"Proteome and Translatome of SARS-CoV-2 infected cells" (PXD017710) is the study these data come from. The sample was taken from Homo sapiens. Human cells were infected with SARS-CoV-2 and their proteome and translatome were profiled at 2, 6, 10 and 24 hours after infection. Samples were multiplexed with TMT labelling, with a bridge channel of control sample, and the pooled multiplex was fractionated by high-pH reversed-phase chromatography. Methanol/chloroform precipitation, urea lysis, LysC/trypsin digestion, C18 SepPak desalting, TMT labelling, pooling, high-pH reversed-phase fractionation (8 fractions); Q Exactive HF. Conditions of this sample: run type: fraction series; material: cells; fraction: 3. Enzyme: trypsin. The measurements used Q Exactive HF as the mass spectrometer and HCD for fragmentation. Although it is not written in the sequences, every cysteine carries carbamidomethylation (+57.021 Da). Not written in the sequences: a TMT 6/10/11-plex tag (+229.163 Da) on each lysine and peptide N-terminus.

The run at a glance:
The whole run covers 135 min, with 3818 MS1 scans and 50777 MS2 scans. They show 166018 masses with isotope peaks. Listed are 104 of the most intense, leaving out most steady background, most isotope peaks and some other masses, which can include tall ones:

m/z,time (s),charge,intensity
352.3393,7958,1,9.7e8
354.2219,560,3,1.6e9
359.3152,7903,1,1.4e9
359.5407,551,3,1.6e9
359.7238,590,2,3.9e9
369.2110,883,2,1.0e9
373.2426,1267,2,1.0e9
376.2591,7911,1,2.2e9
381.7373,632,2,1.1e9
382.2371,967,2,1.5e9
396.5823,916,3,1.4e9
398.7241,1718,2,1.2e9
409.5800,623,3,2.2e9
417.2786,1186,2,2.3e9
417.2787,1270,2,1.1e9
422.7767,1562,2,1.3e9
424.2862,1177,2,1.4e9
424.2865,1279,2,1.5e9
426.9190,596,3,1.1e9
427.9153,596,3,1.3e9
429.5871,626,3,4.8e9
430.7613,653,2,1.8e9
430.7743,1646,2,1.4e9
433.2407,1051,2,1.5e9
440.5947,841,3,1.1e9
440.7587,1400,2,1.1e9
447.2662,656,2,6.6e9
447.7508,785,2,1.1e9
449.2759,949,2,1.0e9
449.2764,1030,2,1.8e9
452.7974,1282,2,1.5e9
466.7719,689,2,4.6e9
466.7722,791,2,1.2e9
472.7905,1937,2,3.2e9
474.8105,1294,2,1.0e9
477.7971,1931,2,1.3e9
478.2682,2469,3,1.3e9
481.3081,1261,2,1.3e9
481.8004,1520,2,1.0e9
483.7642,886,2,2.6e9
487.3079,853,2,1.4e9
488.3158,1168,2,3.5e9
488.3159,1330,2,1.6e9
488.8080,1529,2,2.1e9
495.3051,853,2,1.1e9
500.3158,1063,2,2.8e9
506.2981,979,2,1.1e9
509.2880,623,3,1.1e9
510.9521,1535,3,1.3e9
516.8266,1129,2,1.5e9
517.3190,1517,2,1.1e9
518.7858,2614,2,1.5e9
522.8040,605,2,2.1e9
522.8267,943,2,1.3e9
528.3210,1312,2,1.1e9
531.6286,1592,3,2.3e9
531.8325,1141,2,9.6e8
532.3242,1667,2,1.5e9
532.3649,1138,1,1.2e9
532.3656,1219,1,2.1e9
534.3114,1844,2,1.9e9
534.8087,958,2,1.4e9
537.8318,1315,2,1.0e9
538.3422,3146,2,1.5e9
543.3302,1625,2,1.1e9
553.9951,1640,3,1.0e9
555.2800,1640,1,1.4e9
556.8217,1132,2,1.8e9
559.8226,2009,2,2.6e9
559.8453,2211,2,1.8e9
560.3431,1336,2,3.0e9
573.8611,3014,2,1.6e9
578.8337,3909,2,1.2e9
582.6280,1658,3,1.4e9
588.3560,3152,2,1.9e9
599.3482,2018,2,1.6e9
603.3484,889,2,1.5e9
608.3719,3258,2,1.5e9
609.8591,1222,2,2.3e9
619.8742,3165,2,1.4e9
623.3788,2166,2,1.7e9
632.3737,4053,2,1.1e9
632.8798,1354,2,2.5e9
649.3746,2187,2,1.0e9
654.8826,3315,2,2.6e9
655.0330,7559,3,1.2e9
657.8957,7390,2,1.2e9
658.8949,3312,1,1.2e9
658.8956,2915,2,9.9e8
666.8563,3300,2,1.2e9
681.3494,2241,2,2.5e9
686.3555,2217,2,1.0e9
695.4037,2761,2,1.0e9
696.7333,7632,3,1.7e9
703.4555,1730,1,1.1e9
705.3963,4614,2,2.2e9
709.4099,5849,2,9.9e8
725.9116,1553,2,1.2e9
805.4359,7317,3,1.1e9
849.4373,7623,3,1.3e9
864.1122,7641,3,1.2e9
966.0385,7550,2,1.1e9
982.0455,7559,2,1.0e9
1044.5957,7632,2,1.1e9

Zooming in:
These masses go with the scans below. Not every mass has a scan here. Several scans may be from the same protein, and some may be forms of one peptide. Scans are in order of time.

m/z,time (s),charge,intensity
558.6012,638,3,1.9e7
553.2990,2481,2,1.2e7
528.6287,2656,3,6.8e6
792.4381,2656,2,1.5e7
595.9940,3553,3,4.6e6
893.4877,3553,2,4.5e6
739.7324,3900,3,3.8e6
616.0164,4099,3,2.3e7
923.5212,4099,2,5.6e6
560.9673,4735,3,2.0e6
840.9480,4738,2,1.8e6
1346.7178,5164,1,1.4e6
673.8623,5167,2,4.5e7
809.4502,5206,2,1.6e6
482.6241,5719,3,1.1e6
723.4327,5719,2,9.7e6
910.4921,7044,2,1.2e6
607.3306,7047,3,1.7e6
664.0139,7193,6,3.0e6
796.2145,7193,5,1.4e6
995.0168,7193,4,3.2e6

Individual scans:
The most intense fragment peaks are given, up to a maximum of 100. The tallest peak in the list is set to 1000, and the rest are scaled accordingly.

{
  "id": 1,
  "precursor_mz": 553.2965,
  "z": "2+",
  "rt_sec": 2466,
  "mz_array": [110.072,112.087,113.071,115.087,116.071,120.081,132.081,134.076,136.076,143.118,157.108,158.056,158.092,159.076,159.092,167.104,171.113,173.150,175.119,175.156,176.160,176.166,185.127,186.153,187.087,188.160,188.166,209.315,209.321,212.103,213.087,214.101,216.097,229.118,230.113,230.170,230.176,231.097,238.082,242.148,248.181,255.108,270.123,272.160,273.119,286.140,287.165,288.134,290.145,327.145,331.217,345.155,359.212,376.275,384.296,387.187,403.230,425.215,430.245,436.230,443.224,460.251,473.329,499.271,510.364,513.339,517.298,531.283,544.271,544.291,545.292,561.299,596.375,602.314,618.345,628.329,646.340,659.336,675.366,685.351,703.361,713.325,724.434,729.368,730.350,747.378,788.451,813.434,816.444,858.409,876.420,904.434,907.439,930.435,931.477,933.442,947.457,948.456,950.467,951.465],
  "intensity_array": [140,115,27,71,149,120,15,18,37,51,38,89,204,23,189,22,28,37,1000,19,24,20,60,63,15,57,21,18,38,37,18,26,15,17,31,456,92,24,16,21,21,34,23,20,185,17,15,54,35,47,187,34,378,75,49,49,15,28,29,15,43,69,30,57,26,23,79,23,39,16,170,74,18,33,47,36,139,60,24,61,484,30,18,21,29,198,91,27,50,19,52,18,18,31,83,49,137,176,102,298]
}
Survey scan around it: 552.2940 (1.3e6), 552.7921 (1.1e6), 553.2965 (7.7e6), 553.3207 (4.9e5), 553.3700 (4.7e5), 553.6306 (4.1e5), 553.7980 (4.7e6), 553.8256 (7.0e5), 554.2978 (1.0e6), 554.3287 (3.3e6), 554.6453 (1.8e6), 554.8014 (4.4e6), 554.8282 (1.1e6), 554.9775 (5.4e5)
Sequence: EWTGIDR [high, 99%]
Protein: Ribosomal RNA processing protein 1 homolog A (RRP1, P56182)
Fragment annotation:
m/z 112.09: imm R-NH3
m/z 143.12: GI-CO internal
m/z 157.11: y1-H2O
m/z 158.09: y1-NH3
m/z 159.08: TG internal
m/z 159.09: imm W
m/z 171.11: GI internal
m/z 175.12: y1
m/z 229.12: ID internal
m/z 230.17: tag ion
m/z 270.12: WT-H2O internal
m/z 272.16: TGI internal
m/z 273.12: y2-NH3
m/z 286.14: GID internal
m/z 288.13: WT internal
m/z 290.15: y2
m/z 327.15: WTG-H2O internal
m/z 331.22: a1
m/z 345.16: WTG internal
m/z 359.21: b1
m/z 387.19: TGID internal
m/z 403.23: y3
m/z 443.22: y4-NH3
m/z 460.25: y4
m/z 517.30: a2
m/z 544.27: y5-NH3
m/z 544.29: parent-H2O++
m/z 545.29: b2
m/z 561.30: y5
m/z 618.35: a3
m/z 628.33: b3-H2O
m/z 646.34: b3
m/z 675.37: a4
m/z 685.35: b4-H2O
m/z 703.36: b4
m/z 729.37: y6-H2O
m/z 730.35: y6-NH3
m/z 747.38: y6
m/z 788.45: a5
m/z 816.44: b5
m/z 931.48: b6

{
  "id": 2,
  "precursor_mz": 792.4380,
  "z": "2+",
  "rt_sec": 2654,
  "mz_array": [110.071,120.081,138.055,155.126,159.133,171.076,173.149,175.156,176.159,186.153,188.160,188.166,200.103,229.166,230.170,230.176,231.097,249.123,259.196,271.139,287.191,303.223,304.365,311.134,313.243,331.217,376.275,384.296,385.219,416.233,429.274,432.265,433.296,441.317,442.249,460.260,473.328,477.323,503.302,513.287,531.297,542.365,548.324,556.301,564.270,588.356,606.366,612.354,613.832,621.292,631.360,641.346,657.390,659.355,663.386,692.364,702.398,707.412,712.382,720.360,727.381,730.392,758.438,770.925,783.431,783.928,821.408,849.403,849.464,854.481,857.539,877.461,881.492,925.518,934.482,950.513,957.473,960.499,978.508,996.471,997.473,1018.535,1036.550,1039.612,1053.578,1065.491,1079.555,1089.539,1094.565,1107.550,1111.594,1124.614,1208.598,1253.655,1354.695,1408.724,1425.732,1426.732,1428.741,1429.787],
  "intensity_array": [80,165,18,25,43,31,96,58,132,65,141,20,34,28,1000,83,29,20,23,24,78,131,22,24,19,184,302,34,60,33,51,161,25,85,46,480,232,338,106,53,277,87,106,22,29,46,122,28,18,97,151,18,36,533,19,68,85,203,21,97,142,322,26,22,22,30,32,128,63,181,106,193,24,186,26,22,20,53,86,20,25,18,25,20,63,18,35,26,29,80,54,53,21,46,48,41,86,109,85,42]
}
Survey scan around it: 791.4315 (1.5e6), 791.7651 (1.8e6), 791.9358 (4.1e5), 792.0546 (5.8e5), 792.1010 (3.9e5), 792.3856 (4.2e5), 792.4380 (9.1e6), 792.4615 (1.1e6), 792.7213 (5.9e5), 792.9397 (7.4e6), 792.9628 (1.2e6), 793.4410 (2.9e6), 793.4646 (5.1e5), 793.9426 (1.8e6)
Sequence: TEAQAFTETK [high, 99%]
Protein: NACHT, LRR and PYD domains-containing protein 2 (NLRP2, Q9NX02)
Fragment annotation:
m/z 120.08: imm F
m/z 200.10: AQ internal
m/z 230.17: tag ion
m/z 231.10: TE internal
m/z 249.12: FT internal
m/z 271.14: AQA internal
m/z 303.22: a1
m/z 331.22: b1
m/z 376.28: y1
m/z 432.27: a2
m/z 442.25: b2-H2O
m/z 460.26: b2
m/z 477.32: y2
m/z 503.30: a3
m/z 513.29: b3-H2O
m/z 531.30: b3
m/z 588.36: y3-H2O
m/z 606.37: y3
m/z 631.36: a4
m/z 641.35: b4-H2O
m/z 659.36: b4
m/z 702.40: a5
m/z 707.41: y4
m/z 712.38: b5-H2O
m/z 730.39: b5
m/z 783.43: parent-H2O++
m/z 783.93: parent-NH3++
m/z 849.46: a6
m/z 854.48: y5
m/z 877.46: b6
m/z 925.52: y6
m/z 950.51: a7
m/z 960.50: b7-H2O
m/z 978.51: b7
m/z 1036.55: y7-NH3
m/z 1053.58: y7
m/z 1079.56: a8
m/z 1089.54: b8-H2O
m/z 1107.55: b8
m/z 1124.61: y8
m/z 1208.60: b9
m/z 1253.66: y9

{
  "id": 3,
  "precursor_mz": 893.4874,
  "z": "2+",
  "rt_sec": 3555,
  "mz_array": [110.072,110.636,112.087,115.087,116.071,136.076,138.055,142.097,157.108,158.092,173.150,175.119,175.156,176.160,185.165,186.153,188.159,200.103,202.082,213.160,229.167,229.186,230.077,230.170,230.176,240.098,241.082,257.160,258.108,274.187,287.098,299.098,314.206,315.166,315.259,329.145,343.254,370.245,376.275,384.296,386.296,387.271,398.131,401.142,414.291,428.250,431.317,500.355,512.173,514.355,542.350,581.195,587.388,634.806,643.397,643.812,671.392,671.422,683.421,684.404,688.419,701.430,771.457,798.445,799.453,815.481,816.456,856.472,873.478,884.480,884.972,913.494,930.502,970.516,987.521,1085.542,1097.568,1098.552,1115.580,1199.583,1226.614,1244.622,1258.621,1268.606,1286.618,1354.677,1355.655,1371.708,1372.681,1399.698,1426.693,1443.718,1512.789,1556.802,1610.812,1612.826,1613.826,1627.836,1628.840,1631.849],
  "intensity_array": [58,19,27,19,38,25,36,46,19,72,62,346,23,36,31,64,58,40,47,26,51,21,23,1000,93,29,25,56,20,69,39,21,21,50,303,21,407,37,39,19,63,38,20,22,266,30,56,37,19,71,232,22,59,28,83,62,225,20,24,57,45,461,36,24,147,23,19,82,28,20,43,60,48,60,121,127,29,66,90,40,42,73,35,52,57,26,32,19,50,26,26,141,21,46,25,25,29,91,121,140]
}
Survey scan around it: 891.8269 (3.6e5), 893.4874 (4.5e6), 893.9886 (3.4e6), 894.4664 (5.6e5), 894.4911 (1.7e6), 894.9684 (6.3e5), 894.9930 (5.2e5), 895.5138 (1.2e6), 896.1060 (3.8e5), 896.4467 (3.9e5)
Sequence: LAQEQGGGDNSLLVR [high, 99%]
Protein: Vacuolar protein sorting-associated protein 51 homolog (VPS51, Q9UID3)
Fragment annotation:
m/z 112.09: imm R-NH3
m/z 157.11: y1-H2O
m/z 158.09: y1-NH3
m/z 175.12: y1
m/z 185.17: LV-CO internal
m/z 200.10: AQ internal
m/z 202.08: NS internal
m/z 213.16: LV internal
m/z 230.08: DN internal
m/z 230.17: tag ion
m/z 240.10: QE-H2O internal
m/z 257.16: y2-NH3
m/z 258.11: QE internal
m/z 274.19: y2
m/z 287.10: GDN internal
m/z 314.21: SLL internal
m/z 315.17: NSL internal
m/z 315.26: a1
m/z 329.15: AQE internal
m/z 343.25: b1
m/z 370.25: y3-NH3
m/z 386.30: a2
m/z 387.27: y3
m/z 414.29: b2
m/z 428.25: NSLL internal
m/z 500.36: y4
m/z 514.36: a3
m/z 542.35: b3
m/z 587.39: y5
m/z 643.40: a4
m/z 671.39: b4
m/z 683.42: y6-H2O
m/z 684.40: y6-NH3
m/z 701.43: y6
m/z 771.46: a5
m/z 798.45: y7-H2O
m/z 799.45: b5
m/z 816.46: y7
m/z 856.47: b6
m/z 873.48: y8
m/z 884.48: parent-H2O++
m/z 884.97: parent-NH3++
m/z 913.49: b7
m/z 930.50: y9
m/z 970.52: b8
m/z 987.52: y10
m/z 1085.54: b9
m/z 1097.57: y11-H2O
m/z 1098.55: y11-NH3
m/z 1115.58: y11
m/z 1199.58: b10
m/z 1226.61: y12-H2O
m/z 1244.62: y12
m/z 1258.62: a11
m/z 1268.61: b11-H2O
m/z 1286.62: b11
m/z 1354.68: y13-H2O
m/z 1355.66: y13-NH3
m/z 1371.71: a12
m/z 1372.68: y13
m/z 1399.70: b12
m/z 1426.69: y14-NH3
m/z 1443.72: y14
m/z 1512.79: b13

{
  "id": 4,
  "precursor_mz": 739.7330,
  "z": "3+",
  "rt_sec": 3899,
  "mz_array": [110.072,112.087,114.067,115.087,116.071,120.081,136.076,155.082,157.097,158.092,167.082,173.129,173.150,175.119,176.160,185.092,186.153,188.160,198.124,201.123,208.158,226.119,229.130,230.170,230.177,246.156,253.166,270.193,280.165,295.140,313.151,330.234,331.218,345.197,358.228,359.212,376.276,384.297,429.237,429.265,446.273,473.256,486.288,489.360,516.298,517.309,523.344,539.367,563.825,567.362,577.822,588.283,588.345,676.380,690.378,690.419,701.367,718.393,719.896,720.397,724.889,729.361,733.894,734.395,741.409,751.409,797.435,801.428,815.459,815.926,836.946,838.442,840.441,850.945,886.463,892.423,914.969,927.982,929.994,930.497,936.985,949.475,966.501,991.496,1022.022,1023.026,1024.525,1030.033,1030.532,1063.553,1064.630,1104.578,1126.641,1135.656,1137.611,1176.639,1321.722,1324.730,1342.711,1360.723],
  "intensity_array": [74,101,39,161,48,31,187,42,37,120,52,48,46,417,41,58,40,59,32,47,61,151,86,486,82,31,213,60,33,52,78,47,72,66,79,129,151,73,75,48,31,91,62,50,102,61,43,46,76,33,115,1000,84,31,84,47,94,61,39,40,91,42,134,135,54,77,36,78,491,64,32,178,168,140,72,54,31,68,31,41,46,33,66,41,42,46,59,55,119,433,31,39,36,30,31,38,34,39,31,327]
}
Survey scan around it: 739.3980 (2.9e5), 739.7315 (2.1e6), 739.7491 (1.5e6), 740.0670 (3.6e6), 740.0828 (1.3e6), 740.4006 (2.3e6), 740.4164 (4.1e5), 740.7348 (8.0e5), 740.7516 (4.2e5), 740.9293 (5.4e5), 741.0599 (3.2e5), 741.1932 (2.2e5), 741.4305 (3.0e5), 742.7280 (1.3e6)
Sequence: ENDLRPSLPQSYAATVAR [high, 99%]
Protein: WD repeat domain phosphoinositide-interacting protein 1 (WIPI1, Q5MNZ9)
Fragment annotation:
m/z 112.09: imm R-NH3
m/z 136.08: imm Y
m/z 157.10: PS-CO internal
m/z 158.09: y1-NH3
m/z 167.08: PS-H2O internal
m/z 173.13: SL-CO internal
m/z 175.12: y1
m/z 185.09: PS internal
m/z 198.12: PQ-CO internal
m/z 201.12: SL internal
m/z 226.12: PQ internal
m/z 229.13: y2-NH3
m/z 230.17: tag ion
m/z 246.16: y2
m/z 270.19: LR internal
m/z 295.14: PQS-H2O internal
m/z 313.15: PQS internal
m/z 331.22: a1
m/z 359.21: b1
m/z 429.24: b5++
m/z 446.27: y4
m/z 473.26: b2
m/z 517.31: y5
m/z 577.82: b8++
m/z 588.28: b3
m/z 588.35: y6
m/z 690.38: b10++
m/z 701.37: b4
m/z 724.89: b11-H2O++
m/z 733.89: b11++
m/z 734.40: b11++ M+1
m/z 751.41: y7
m/z 815.46: y15++
m/z 838.44: y8
m/z 840.44: b5-NH3
m/z 850.95: b13++
m/z 886.46: b14++
m/z 927.98: b15-H2O++
m/z 929.99: y17++
m/z 930.50: y17++ M+1
m/z 936.99: b15++
m/z 949.48: y9-NH3
m/z 966.50: y9
m/z 1024.53: b7-NH3
m/z 1063.55: y10
m/z 1137.61: b8-NH3
m/z 1176.64: y11
m/z 1342.71: y13-H2O
m/z 1360.72: y13

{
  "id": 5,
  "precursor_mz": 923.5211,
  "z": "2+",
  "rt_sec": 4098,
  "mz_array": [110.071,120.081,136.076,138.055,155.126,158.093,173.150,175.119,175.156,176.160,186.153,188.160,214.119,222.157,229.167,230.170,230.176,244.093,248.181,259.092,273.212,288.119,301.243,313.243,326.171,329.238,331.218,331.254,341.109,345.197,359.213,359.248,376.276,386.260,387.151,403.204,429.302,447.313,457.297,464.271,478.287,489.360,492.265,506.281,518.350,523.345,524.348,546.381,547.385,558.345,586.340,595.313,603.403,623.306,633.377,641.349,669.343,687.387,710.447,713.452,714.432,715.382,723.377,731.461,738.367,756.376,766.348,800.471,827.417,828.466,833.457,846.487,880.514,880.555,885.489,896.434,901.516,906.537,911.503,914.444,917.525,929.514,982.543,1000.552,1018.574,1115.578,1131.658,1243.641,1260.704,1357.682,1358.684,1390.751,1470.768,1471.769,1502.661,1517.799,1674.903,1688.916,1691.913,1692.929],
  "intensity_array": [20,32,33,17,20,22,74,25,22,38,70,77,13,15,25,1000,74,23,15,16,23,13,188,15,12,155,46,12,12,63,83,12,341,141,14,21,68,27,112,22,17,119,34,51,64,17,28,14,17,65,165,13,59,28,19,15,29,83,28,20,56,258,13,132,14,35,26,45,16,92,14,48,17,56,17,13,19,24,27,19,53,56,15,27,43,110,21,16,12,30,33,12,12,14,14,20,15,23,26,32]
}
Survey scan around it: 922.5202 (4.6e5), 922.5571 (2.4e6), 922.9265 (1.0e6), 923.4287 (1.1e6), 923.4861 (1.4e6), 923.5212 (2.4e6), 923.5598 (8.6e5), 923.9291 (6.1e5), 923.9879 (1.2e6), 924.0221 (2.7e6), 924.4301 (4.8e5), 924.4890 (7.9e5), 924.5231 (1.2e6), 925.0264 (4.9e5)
Sequence: VGAEELTADQNLK [high, 99%]
Protein: Ribosomal RNA processing protein 1 homolog A (RRP1, P56182)
Fragment annotation:
m/z 230.17: tag ion
m/z 244.09: DQ internal
m/z 259.09: EE internal
m/z 288.12: TAD internal
m/z 301.24: a1
m/z 329.24: b1
m/z 359.25: y1-NH3
m/z 376.28: y1
m/z 386.26: b2
m/z 387.15: GAEE internal
m/z 429.30: a3
m/z 457.30: b3
m/z 489.36: y2
m/z 558.35: a4
m/z 586.34: b4
m/z 603.40: y3
m/z 687.39: a5
m/z 713.45: y4-H2O
m/z 714.43: y4-NH3
m/z 715.38: b5
m/z 731.46: y4
m/z 800.47: a6
m/z 828.47: b6
m/z 846.49: y5
m/z 901.52: a7
m/z 911.50: b7-H2O
m/z 917.53: y6
m/z 929.51: b7
m/z 982.54: b8-H2O
m/z 1000.55: b8
m/z 1018.57: y7
m/z 1115.58: b9
m/z 1131.66: y8
m/z 1243.64: b10
m/z 1260.70: y9
m/z 1357.68: b11
m/z 1358.68: b11 M+1
m/z 1470.77: b12
m/z 1471.77: b12 M+1
m/z 1517.80: y12

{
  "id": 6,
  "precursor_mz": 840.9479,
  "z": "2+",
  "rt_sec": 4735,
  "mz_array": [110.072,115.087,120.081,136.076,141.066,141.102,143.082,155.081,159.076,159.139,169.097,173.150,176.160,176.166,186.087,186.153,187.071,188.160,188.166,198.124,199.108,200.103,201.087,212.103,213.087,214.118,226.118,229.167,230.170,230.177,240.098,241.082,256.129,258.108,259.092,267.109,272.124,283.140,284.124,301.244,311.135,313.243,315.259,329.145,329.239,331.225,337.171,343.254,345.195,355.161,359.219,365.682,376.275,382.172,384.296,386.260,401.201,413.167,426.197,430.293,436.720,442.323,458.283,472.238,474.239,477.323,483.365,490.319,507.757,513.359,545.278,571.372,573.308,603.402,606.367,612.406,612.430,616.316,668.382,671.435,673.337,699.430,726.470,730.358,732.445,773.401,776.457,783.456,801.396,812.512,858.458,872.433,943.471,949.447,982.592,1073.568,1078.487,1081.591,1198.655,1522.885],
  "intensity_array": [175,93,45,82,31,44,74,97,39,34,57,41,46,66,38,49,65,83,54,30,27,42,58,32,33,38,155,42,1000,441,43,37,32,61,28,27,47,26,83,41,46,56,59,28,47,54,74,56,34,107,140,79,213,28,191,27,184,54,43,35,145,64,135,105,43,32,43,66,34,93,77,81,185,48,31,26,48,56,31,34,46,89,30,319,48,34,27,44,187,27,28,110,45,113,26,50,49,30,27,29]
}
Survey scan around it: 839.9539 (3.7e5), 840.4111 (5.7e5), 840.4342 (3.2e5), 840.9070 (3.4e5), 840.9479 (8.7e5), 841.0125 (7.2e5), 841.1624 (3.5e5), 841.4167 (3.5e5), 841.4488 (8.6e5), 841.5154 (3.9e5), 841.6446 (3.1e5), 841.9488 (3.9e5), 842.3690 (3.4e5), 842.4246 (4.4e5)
Sequence: IDDFNDELNK [fairly high, 90%]
Protein: NACHT, LRR and PYD domains-containing protein 2 (NLRP2, Q9NX02)
Fragment annotation:
m/z 120.08: imm F
m/z 230.17: tag ion
m/z 315.26: a1
m/z 343.25: b1
m/z 376.28: y1
m/z 458.28: b2
m/z 490.32: y2
m/z 573.31: b3
m/z 603.40: y3
m/z 732.45: y4
m/z 949.45: b6
m/z 1078.49: b7
Probable co-eluting peptide: VLAVNQENEHLMEDYEK, charge 3, m/z 840.43; its peaks: b2 442.32, b3 513.36, b4 612.43, y3 668.38, b5 726.47

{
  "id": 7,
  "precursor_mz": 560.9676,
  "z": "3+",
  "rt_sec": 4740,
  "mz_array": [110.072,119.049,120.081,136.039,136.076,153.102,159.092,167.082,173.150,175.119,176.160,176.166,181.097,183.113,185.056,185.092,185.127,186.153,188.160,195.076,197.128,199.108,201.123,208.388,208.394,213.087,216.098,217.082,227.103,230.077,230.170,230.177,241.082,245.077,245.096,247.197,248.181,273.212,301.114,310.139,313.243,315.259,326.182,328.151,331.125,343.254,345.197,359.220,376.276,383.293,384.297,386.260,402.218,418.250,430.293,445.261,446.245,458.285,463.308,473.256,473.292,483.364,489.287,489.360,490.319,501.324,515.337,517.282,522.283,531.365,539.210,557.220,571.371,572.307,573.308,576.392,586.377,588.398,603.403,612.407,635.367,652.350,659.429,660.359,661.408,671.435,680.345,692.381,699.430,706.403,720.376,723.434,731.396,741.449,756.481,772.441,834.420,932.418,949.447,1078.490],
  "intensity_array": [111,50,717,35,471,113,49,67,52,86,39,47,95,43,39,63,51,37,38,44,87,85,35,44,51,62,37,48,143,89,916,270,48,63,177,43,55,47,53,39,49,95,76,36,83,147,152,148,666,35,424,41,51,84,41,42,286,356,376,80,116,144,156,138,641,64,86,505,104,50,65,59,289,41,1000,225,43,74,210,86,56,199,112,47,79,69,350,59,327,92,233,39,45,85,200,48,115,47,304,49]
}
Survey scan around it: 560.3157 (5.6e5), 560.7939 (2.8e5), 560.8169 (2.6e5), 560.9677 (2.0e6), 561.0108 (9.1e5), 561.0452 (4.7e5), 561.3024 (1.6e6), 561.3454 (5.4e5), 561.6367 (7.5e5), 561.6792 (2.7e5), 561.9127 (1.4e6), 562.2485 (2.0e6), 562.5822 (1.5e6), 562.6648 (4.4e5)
The same neutral mass as scan 6, at another charge and at about the same time. The peaks in common include that scan's b1, b2, b3, b6, b7, y1, y2 and y3.
Sequence: IDDFNDELNK [high, 99%]
Protein: NACHT, LRR and PYD domains-containing protein 2 (NLRP2, Q9NX02)
Fragment annotation:
m/z 120.08: imm F
m/z 230.17: tag ion
m/z 315.26: a1
m/z 343.25: b1
m/z 376.28: y1
m/z 458.29: b2
m/z 473.29: y2-NH3
m/z 490.32: y2
m/z 573.31: b3
m/z 586.38: y3-NH3
m/z 603.40: y3
m/z 692.38: a4
m/z 720.38: b4
m/z 834.42: b5
m/z 932.42: b6-NH3
m/z 949.45: b6
m/z 1078.49: b7

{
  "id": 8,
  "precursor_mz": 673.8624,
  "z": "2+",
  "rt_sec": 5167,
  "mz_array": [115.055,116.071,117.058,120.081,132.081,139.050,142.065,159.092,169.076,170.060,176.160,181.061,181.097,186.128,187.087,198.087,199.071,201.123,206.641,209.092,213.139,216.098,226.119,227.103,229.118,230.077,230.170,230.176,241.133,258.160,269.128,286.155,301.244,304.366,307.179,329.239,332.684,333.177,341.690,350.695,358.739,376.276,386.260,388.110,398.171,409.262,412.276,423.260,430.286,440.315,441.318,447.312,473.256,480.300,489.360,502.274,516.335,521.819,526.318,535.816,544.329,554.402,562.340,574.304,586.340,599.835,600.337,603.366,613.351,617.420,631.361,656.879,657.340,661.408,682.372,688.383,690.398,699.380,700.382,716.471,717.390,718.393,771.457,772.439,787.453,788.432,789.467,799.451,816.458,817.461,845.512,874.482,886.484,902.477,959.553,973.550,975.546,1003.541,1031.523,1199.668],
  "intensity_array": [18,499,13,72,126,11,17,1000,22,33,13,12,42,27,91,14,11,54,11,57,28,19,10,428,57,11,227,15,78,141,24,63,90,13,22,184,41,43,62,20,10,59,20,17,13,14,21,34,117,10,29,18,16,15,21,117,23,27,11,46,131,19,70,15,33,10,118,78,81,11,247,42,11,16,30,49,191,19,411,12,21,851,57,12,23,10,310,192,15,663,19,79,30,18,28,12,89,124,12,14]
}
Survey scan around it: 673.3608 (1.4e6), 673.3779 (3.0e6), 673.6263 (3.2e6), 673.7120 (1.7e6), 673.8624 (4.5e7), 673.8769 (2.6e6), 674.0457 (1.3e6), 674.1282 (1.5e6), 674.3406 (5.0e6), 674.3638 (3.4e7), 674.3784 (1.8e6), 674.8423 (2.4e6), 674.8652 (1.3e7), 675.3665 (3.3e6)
Sequence: VTNSSVWVEP [high, 99%]
Protein: F-box only protein 2 (FBXO2, Q9UK22)
Fragment annotation:
m/z 116.07: y1
m/z 159.09: imm W
m/z 198.09: TN-H2O internal
m/z 201.12: VE-CO internal
m/z 216.10: TN internal
m/z 227.10: y2-H2O
m/z 229.12: VE internal
m/z 230.17: tag ion
m/z 258.16: VW-CO internal
m/z 286.16: VW internal
m/z 301.24: a1
m/z 329.24: b1
m/z 412.28: b2-H2O
m/z 430.29: b2
m/z 516.34: a3
m/z 526.32: b3-H2O
m/z 544.33: b3
m/z 603.37: a4
m/z 613.35: b4-H2O
m/z 631.36: b4
m/z 690.40: a5
m/z 700.38: b5-H2O
m/z 718.39: b5
m/z 789.47: a6
m/z 799.45: b6-H2O
m/z 817.46: b6
m/z 975.55: a7
m/z 1003.54: b7

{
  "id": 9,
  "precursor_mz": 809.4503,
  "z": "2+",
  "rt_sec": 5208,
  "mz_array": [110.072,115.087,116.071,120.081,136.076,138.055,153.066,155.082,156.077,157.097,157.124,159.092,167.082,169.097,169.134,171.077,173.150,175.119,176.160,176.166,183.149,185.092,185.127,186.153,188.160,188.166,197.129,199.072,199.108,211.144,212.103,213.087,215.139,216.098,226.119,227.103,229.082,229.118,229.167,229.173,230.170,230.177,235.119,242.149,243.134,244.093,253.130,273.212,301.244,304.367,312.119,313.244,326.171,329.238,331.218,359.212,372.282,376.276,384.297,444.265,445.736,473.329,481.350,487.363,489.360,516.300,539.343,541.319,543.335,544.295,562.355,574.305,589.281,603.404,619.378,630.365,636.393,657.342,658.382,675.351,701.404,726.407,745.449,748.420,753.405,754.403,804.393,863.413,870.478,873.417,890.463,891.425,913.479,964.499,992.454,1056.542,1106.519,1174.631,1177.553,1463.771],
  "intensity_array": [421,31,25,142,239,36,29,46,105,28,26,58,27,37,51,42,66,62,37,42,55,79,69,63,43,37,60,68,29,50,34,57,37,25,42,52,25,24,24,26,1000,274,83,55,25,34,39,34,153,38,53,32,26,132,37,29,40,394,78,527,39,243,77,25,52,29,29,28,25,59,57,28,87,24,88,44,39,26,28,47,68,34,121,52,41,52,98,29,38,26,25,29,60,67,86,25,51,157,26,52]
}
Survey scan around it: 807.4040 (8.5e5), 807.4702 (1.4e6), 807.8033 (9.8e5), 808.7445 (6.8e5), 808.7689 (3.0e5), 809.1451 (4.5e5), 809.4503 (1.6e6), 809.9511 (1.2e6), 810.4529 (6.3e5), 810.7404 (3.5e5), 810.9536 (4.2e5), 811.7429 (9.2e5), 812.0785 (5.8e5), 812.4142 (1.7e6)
Sequence: VDPLSEEGWK [high, 99%]
Protein: Histone deacetylase 7 (HDAC7, Q8WUI4)
Fragment annotation:
m/z 159.09: imm W
m/z 230.17: tag ion
m/z 301.24: a1
m/z 326.17: DPL internal
m/z 329.24: b1
m/z 376.28: y1
m/z 444.27: b2
m/z 541.32: b3
m/z 562.36: y2
m/z 619.38: y3
m/z 636.39: b4-H2O
m/z 748.42: y4
m/z 870.48: b6
m/z 964.50: y6
m/z 1056.54: b8
m/z 1174.63: y8

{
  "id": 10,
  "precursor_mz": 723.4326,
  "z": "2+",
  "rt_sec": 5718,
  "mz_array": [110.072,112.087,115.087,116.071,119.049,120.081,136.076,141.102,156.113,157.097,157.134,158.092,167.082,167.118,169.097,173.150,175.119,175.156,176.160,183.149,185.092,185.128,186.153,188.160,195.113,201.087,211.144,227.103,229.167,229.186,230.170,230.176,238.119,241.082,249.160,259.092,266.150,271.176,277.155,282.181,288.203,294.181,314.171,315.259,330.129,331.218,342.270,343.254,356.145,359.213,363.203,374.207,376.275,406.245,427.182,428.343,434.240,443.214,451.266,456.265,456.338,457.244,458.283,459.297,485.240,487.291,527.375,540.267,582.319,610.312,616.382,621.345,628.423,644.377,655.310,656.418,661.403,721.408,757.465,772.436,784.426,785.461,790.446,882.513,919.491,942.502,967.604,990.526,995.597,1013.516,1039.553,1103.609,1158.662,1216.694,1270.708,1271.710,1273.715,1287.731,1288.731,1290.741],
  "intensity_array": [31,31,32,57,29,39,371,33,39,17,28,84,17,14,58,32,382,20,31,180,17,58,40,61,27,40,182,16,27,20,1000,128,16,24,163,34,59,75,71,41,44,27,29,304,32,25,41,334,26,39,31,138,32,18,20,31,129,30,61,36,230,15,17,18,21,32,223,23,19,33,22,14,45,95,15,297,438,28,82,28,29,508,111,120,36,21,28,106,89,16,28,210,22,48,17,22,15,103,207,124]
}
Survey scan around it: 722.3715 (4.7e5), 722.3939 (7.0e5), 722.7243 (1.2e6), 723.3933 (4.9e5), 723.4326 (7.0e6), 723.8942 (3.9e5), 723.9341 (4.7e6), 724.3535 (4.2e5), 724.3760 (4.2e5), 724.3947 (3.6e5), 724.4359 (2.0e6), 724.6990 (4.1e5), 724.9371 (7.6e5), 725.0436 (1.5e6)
Sequence: ILAEEPIYIR [high, 99%]
Protein: NACHT, LRR and PYD domains-containing protein 2 (NLRP2, Q9NX02)
Fragment annotation:
m/z 112.09: imm R-NH3
m/z 136.08: imm Y
m/z 157.13: LA-CO internal
m/z 158.09: y1-NH3
m/z 175.12: y1
m/z 183.15: PI-CO internal
m/z 185.13: LA internal
m/z 201.09: AE internal
m/z 211.14: PI internal
m/z 227.10: EP internal
m/z 230.17: tag ion
m/z 241.08: EE-H2O internal
m/z 249.16: IY-CO internal
m/z 259.09: EE internal
m/z 271.18: y2-NH3
m/z 277.16: IY internal
m/z 288.20: y2
m/z 314.17: LAE internal
m/z 315.26: a1
m/z 330.13: AEE internal
m/z 343.25: b1
m/z 356.15: EEP internal
m/z 374.21: PIY internal
m/z 427.18: AEEP internal
m/z 428.34: a2
m/z 434.24: y3-NH3
m/z 443.21: LAEE internal
m/z 451.27: y3
m/z 456.34: b2
m/z 487.29: PIYI internal
m/z 527.38: b3
m/z 628.42: a4
m/z 644.38: y5-NH3
m/z 656.42: b4
m/z 661.40: y5
m/z 757.47: a5
m/z 772.44: y6-H2O
m/z 785.46: b5
m/z 790.45: y6
m/z 882.51: b6
m/z 919.49: y7
m/z 967.60: a7
m/z 990.53: y8
m/z 995.60: b7
m/z 1103.61: y9
m/z 1158.66: b8

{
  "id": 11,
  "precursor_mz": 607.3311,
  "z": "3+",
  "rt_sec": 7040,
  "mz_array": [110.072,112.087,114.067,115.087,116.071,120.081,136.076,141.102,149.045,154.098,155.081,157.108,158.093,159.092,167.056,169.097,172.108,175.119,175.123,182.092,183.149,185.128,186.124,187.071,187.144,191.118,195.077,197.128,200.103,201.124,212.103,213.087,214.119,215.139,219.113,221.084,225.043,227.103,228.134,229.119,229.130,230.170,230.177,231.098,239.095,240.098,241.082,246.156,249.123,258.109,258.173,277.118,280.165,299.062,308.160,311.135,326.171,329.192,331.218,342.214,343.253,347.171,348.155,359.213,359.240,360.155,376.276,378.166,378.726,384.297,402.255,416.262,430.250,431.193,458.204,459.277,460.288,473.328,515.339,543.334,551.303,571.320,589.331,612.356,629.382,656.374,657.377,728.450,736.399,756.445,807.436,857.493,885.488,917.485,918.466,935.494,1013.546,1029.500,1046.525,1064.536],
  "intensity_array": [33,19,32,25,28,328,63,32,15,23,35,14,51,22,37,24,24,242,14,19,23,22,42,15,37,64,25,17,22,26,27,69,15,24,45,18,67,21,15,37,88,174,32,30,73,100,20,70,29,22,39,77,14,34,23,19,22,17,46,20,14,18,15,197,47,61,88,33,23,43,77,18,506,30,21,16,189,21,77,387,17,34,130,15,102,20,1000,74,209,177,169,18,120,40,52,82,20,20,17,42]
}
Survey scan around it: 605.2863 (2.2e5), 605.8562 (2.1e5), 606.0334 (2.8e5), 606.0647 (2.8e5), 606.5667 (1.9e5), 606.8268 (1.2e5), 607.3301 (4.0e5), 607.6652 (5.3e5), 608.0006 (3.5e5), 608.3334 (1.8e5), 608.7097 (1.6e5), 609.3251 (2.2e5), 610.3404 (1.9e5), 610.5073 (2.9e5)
Sequence: EAINVEQAFQ[Deamidated]TIAR [high, 99%]
Protein: Ras-related protein Rab-7a (RAB7A, P51149)
Fragment annotation:
m/z 112.09: imm R-NH3
m/z 120.08: imm F
m/z 157.11: y1-H2O
m/z 158.09: y1-NH3
m/z 172.11: QA-CO internal
m/z 175.12: y1
m/z 185.13: AI internal
m/z 186.12: NV-CO internal
m/z 187.14: TI-CO internal
m/z 191.12: AF-CO internal
m/z 197.13: TI-H2O internal
m/z 200.10: QA internal
m/z 201.12: VE-CO internal
m/z 213.09: Q[Deamidated]T-H2O internal
m/z 214.12: NV internal
m/z 215.14: TI internal
m/z 219.11: AF internal
m/z 228.13: IN internal
m/z 229.12: VE internal
m/z 229.13: y2-NH3
m/z 230.17: tag ion
m/z 231.10: Q[Deamidated]T internal
m/z 240.10: EQ-H2O internal
m/z 246.16: y2
m/z 249.12: FQ[Deamidated]-CO internal
m/z 258.11: EQ internal
m/z 277.12: FQ[Deamidated] internal
m/z 331.22: a1
m/z 342.21: y3-NH3
m/z 347.17: QAF internal
m/z 348.16: AFQ[Deamidated] internal
m/z 359.21: b1
m/z 359.24: y3
m/z 360.16: FQ[Deamidated]T-H2O internal
m/z 378.17: FQ[Deamidated]T internal
m/z 402.26: a2
m/z 430.25: b2
m/z 460.29: y4
m/z 515.34: a3
m/z 543.33: b3
m/z 571.32: y5-H2O
m/z 589.33: y5
m/z 629.38: a4
m/z 657.38: b4
m/z 728.45: a5
m/z 736.40: y6
m/z 756.45: b5
m/z 807.44: y7
m/z 857.49: a6
m/z 885.49: b6
m/z 917.49: y8-H2O
m/z 918.47: y8-NH3
m/z 935.49: y8
m/z 1013.55: b7
m/z 1046.53: y9-H2O
m/z 1064.54: y9

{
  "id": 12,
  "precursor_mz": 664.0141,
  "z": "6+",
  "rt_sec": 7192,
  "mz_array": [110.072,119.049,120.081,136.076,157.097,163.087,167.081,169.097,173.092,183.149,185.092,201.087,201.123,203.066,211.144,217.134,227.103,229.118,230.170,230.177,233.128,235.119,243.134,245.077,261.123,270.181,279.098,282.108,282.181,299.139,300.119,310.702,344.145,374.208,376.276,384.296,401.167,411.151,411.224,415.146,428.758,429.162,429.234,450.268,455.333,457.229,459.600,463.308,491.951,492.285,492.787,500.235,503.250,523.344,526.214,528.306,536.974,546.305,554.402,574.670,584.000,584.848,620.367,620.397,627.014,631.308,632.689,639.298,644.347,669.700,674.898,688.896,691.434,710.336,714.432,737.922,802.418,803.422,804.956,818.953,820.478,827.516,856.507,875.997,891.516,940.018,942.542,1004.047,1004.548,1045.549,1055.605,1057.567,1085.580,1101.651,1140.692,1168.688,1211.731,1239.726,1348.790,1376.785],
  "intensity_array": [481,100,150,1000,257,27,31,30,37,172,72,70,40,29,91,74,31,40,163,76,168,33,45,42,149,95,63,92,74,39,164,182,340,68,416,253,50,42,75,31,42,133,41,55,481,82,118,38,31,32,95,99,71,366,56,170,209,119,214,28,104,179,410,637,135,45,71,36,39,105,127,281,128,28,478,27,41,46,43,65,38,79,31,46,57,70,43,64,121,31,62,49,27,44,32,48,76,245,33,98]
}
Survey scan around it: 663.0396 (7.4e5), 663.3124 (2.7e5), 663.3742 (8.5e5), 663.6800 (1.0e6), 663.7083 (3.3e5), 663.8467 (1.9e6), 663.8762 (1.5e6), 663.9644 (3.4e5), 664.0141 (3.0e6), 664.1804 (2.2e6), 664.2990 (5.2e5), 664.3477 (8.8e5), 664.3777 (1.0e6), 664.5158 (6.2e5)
Sequence: RIEVEQALAHPYLEQYYDPSDEPIAEAPFK isolated at M+2 [high, 99%]
Protein: Mitogen-activated protein kinase 1 (MAPK1, P28482)
Fragment annotation:
m/z 110.07: imm H
m/z 120.08: imm F
m/z 136.08: imm Y
m/z 157.10: PS-CO internal
m/z 167.08: PS-H2O internal
m/z 169.10: AP internal
m/z 173.09: AE-CO internal
m/z 183.15: PI-CO internal
m/z 185.09: PS internal
m/z 201.09: AE internal
m/z 201.12: EV-CO internal
m/z 203.07: SD internal
m/z 211.14: PI internal
m/z 227.10: EP internal
m/z 229.12: EV internal
m/z 230.17: tag ion
m/z 233.13: PY-CO internal
m/z 235.12: HP internal
m/z 243.13: IE internal
m/z 245.08: DE internal
m/z 261.12: PY internal
m/z 279.10: YD internal
m/z 282.11: DPS-H2O internal
m/z 282.18: PIA internal
m/z 300.12: DPS internal
m/z 310.70: y3++
m/z 374.21: PYL internal
m/z 376.28: y1
m/z 411.22: EPIA internal
m/z 415.15: DPSD internal
m/z 428.76: b5++
m/z 429.16: PSDE internal
m/z 459.60: b10+++
m/z 491.95: b11+++
m/z 492.29: b11+++ M+1
m/z 492.79: b6++
m/z 503.25: PYLE internal
m/z 523.34: y2
m/z 526.21: PSDEP internal
m/z 528.31: b7++
m/z 546.31: b12+++
m/z 584.00: b13+++
m/z 584.85: b8++
m/z 620.37: b9++
m/z 620.40: y3
m/z 627.01: b14+++
m/z 631.31: PYLEQ internal
m/z 639.30: PSDEPI internal
m/z 669.70: b15+++
m/z 688.90: b10++
m/z 691.43: y4
m/z 818.95: b12++
m/z 820.48: y5
m/z 856.51: b5
m/z 891.52: y6
m/z 940.02: b14++
m/z 1004.05: b15++
m/z 1004.55: b15++ M+1
m/z 1055.61: b7
m/z 1085.58: b16++
m/z 1101.65: y8
m/z 1140.69: a8
m/z 1168.69: b8
m/z 1211.73: a9
m/z 1239.73: b9
m/z 1348.79: a10
m/z 1376.79: b10

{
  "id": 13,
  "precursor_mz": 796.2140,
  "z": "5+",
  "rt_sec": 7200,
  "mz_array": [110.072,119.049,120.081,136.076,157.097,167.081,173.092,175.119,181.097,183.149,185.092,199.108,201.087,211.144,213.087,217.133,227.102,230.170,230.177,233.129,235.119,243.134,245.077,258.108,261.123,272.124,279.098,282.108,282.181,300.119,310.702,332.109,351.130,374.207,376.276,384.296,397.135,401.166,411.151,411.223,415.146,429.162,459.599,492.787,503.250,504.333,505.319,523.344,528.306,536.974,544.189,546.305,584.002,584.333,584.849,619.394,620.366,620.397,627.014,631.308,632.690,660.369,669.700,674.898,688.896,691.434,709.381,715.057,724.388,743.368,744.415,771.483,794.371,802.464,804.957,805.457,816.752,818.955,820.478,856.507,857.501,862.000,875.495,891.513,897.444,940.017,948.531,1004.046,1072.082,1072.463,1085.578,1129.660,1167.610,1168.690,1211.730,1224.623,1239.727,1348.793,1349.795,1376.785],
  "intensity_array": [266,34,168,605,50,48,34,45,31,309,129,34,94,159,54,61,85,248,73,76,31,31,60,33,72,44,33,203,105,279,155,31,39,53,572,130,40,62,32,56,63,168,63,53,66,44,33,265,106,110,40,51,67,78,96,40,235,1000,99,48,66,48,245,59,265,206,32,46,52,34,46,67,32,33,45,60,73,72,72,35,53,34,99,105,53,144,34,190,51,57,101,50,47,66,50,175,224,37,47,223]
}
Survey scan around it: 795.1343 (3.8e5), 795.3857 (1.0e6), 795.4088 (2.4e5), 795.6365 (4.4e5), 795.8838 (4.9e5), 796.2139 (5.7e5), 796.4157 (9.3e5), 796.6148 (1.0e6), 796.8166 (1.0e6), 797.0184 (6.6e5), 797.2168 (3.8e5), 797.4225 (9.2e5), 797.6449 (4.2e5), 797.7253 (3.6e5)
Sequence: RIEVEQALAHPYLEQYYDPSDEPIAEAPFK [high, 99%]
Protein: Mitogen-activated protein kinase 1 (MAPK1, P28482)
Fragment annotation:
m/z 110.07: imm H
m/z 120.08: imm F
m/z 136.08: imm Y
m/z 157.10: PS-CO internal
m/z 167.08: PS-H2O internal
m/z 173.09: AE-CO internal
m/z 183.15: PI-CO internal
m/z 185.09: PS internal
m/z 199.11: EP-CO internal
m/z 201.09: AE internal
m/z 211.14: PI internal
m/z 213.09: DP internal
m/z 227.10: EP internal
m/z 230.17: tag ion
m/z 233.13: PY-CO internal
m/z 235.12: HP internal
m/z 243.13: IE internal
m/z 245.08: DE internal
m/z 258.11: EQ internal
m/z 261.12: PY internal
m/z 272.12: AEA internal
m/z 279.10: YD internal
m/z 282.11: DPS-H2O internal
m/z 282.18: PIA internal
m/z 300.12: DPS internal
m/z 310.70: y3++
m/z 332.11: SDE internal
m/z 374.21: PYL internal
m/z 376.28: y1
m/z 411.22: EPIA internal
m/z 415.15: DPSD internal
m/z 429.16: PSDE internal
m/z 459.60: b10+++
m/z 492.79: b6++
m/z 503.25: PYLE internal
m/z 523.34: y2
m/z 528.31: b7++
m/z 546.31: b12+++
m/z 584.00: b13+++
m/z 584.33: b13+++ M+1
m/z 584.85: b8++
m/z 620.37: b9++
m/z 620.40: y3
m/z 627.01: b14+++
m/z 631.31: PYLEQ internal
m/z 669.70: b15+++
m/z 688.90: b10++
m/z 691.43: y4
m/z 794.37: PYLEQY internal
m/z 802.46: y5-H2O
m/z 816.75: b18+++
m/z 818.96: b12++
m/z 820.48: y5
m/z 856.51: b5
m/z 875.50: b13++
m/z 891.51: y6
m/z 940.02: b14++
m/z 1004.05: b15++
m/z 1085.58: b16++
m/z 1168.69: b8
m/z 1211.73: a9
m/z 1224.62: b18++
m/z 1239.73: b9
m/z 1348.79: a10
m/z 1349.80: a10 M+1
m/z 1376.79: b10

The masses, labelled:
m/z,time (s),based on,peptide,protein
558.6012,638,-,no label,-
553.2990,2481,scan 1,EWTGIDR,RRP1
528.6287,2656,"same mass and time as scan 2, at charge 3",TEAQAFTETK,NLRP2
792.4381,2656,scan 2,TEAQAFTETK,NLRP2
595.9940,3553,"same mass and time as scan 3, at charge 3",LAQEQGGGDNSLLVR,VPS51
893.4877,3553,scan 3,LAQEQGGGDNSLLVR,VPS51
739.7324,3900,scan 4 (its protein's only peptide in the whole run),ENDLRPSLPQSYAATVAR,WIPI1 (rests on one peptide)
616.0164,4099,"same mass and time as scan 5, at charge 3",VGAEELTADQNLK,RRP1
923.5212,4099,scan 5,VGAEELTADQNLK,RRP1
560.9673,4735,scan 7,IDDFNDELNK,NLRP2
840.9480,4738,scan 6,IDDFNDELNK,NLRP2
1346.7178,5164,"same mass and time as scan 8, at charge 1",VTNSSVWVEP,FBXO2
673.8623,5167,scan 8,VTNSSVWVEP,FBXO2
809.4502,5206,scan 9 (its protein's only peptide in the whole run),VDPLSEEGWK,HDAC7 (rests on one peptide)
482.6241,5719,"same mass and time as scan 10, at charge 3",ILAEEPIYIR,NLRP2
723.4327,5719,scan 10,ILAEEPIYIR,NLRP2
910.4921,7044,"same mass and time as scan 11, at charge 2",EAINVEQAFQ[Deamidated]TIAR,RAB7A
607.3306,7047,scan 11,EAINVEQAFQ[Deamidated]TIAR,RAB7A
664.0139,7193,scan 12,RIEVEQALAHPYLEQYYDPSDEPIAEAPFK isolated at M+2,MAPK1
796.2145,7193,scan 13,RIEVEQALAHPYLEQYYDPSDEPIAEAPFK,MAPK1
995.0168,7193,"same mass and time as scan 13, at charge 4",RIEVEQALAHPYLEQYYDPSDEPIAEAPFK,MAPK1

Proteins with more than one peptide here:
- Scans 1 and 5: 2 peptides of Ribosomal RNA processing protein 1 homolog A (RRP1, P56182). These scans cover residues 106-112 and 180-192 of its 461 residues.
- Scans 2, 6, 7 and 10: 3 peptides of NACHT, LRR and PYD domains-containing protein 2 (NLRP2, Q9NX02). These scans cover residues 129-138, 346-355 and 1020-1029 of its 1062 residues.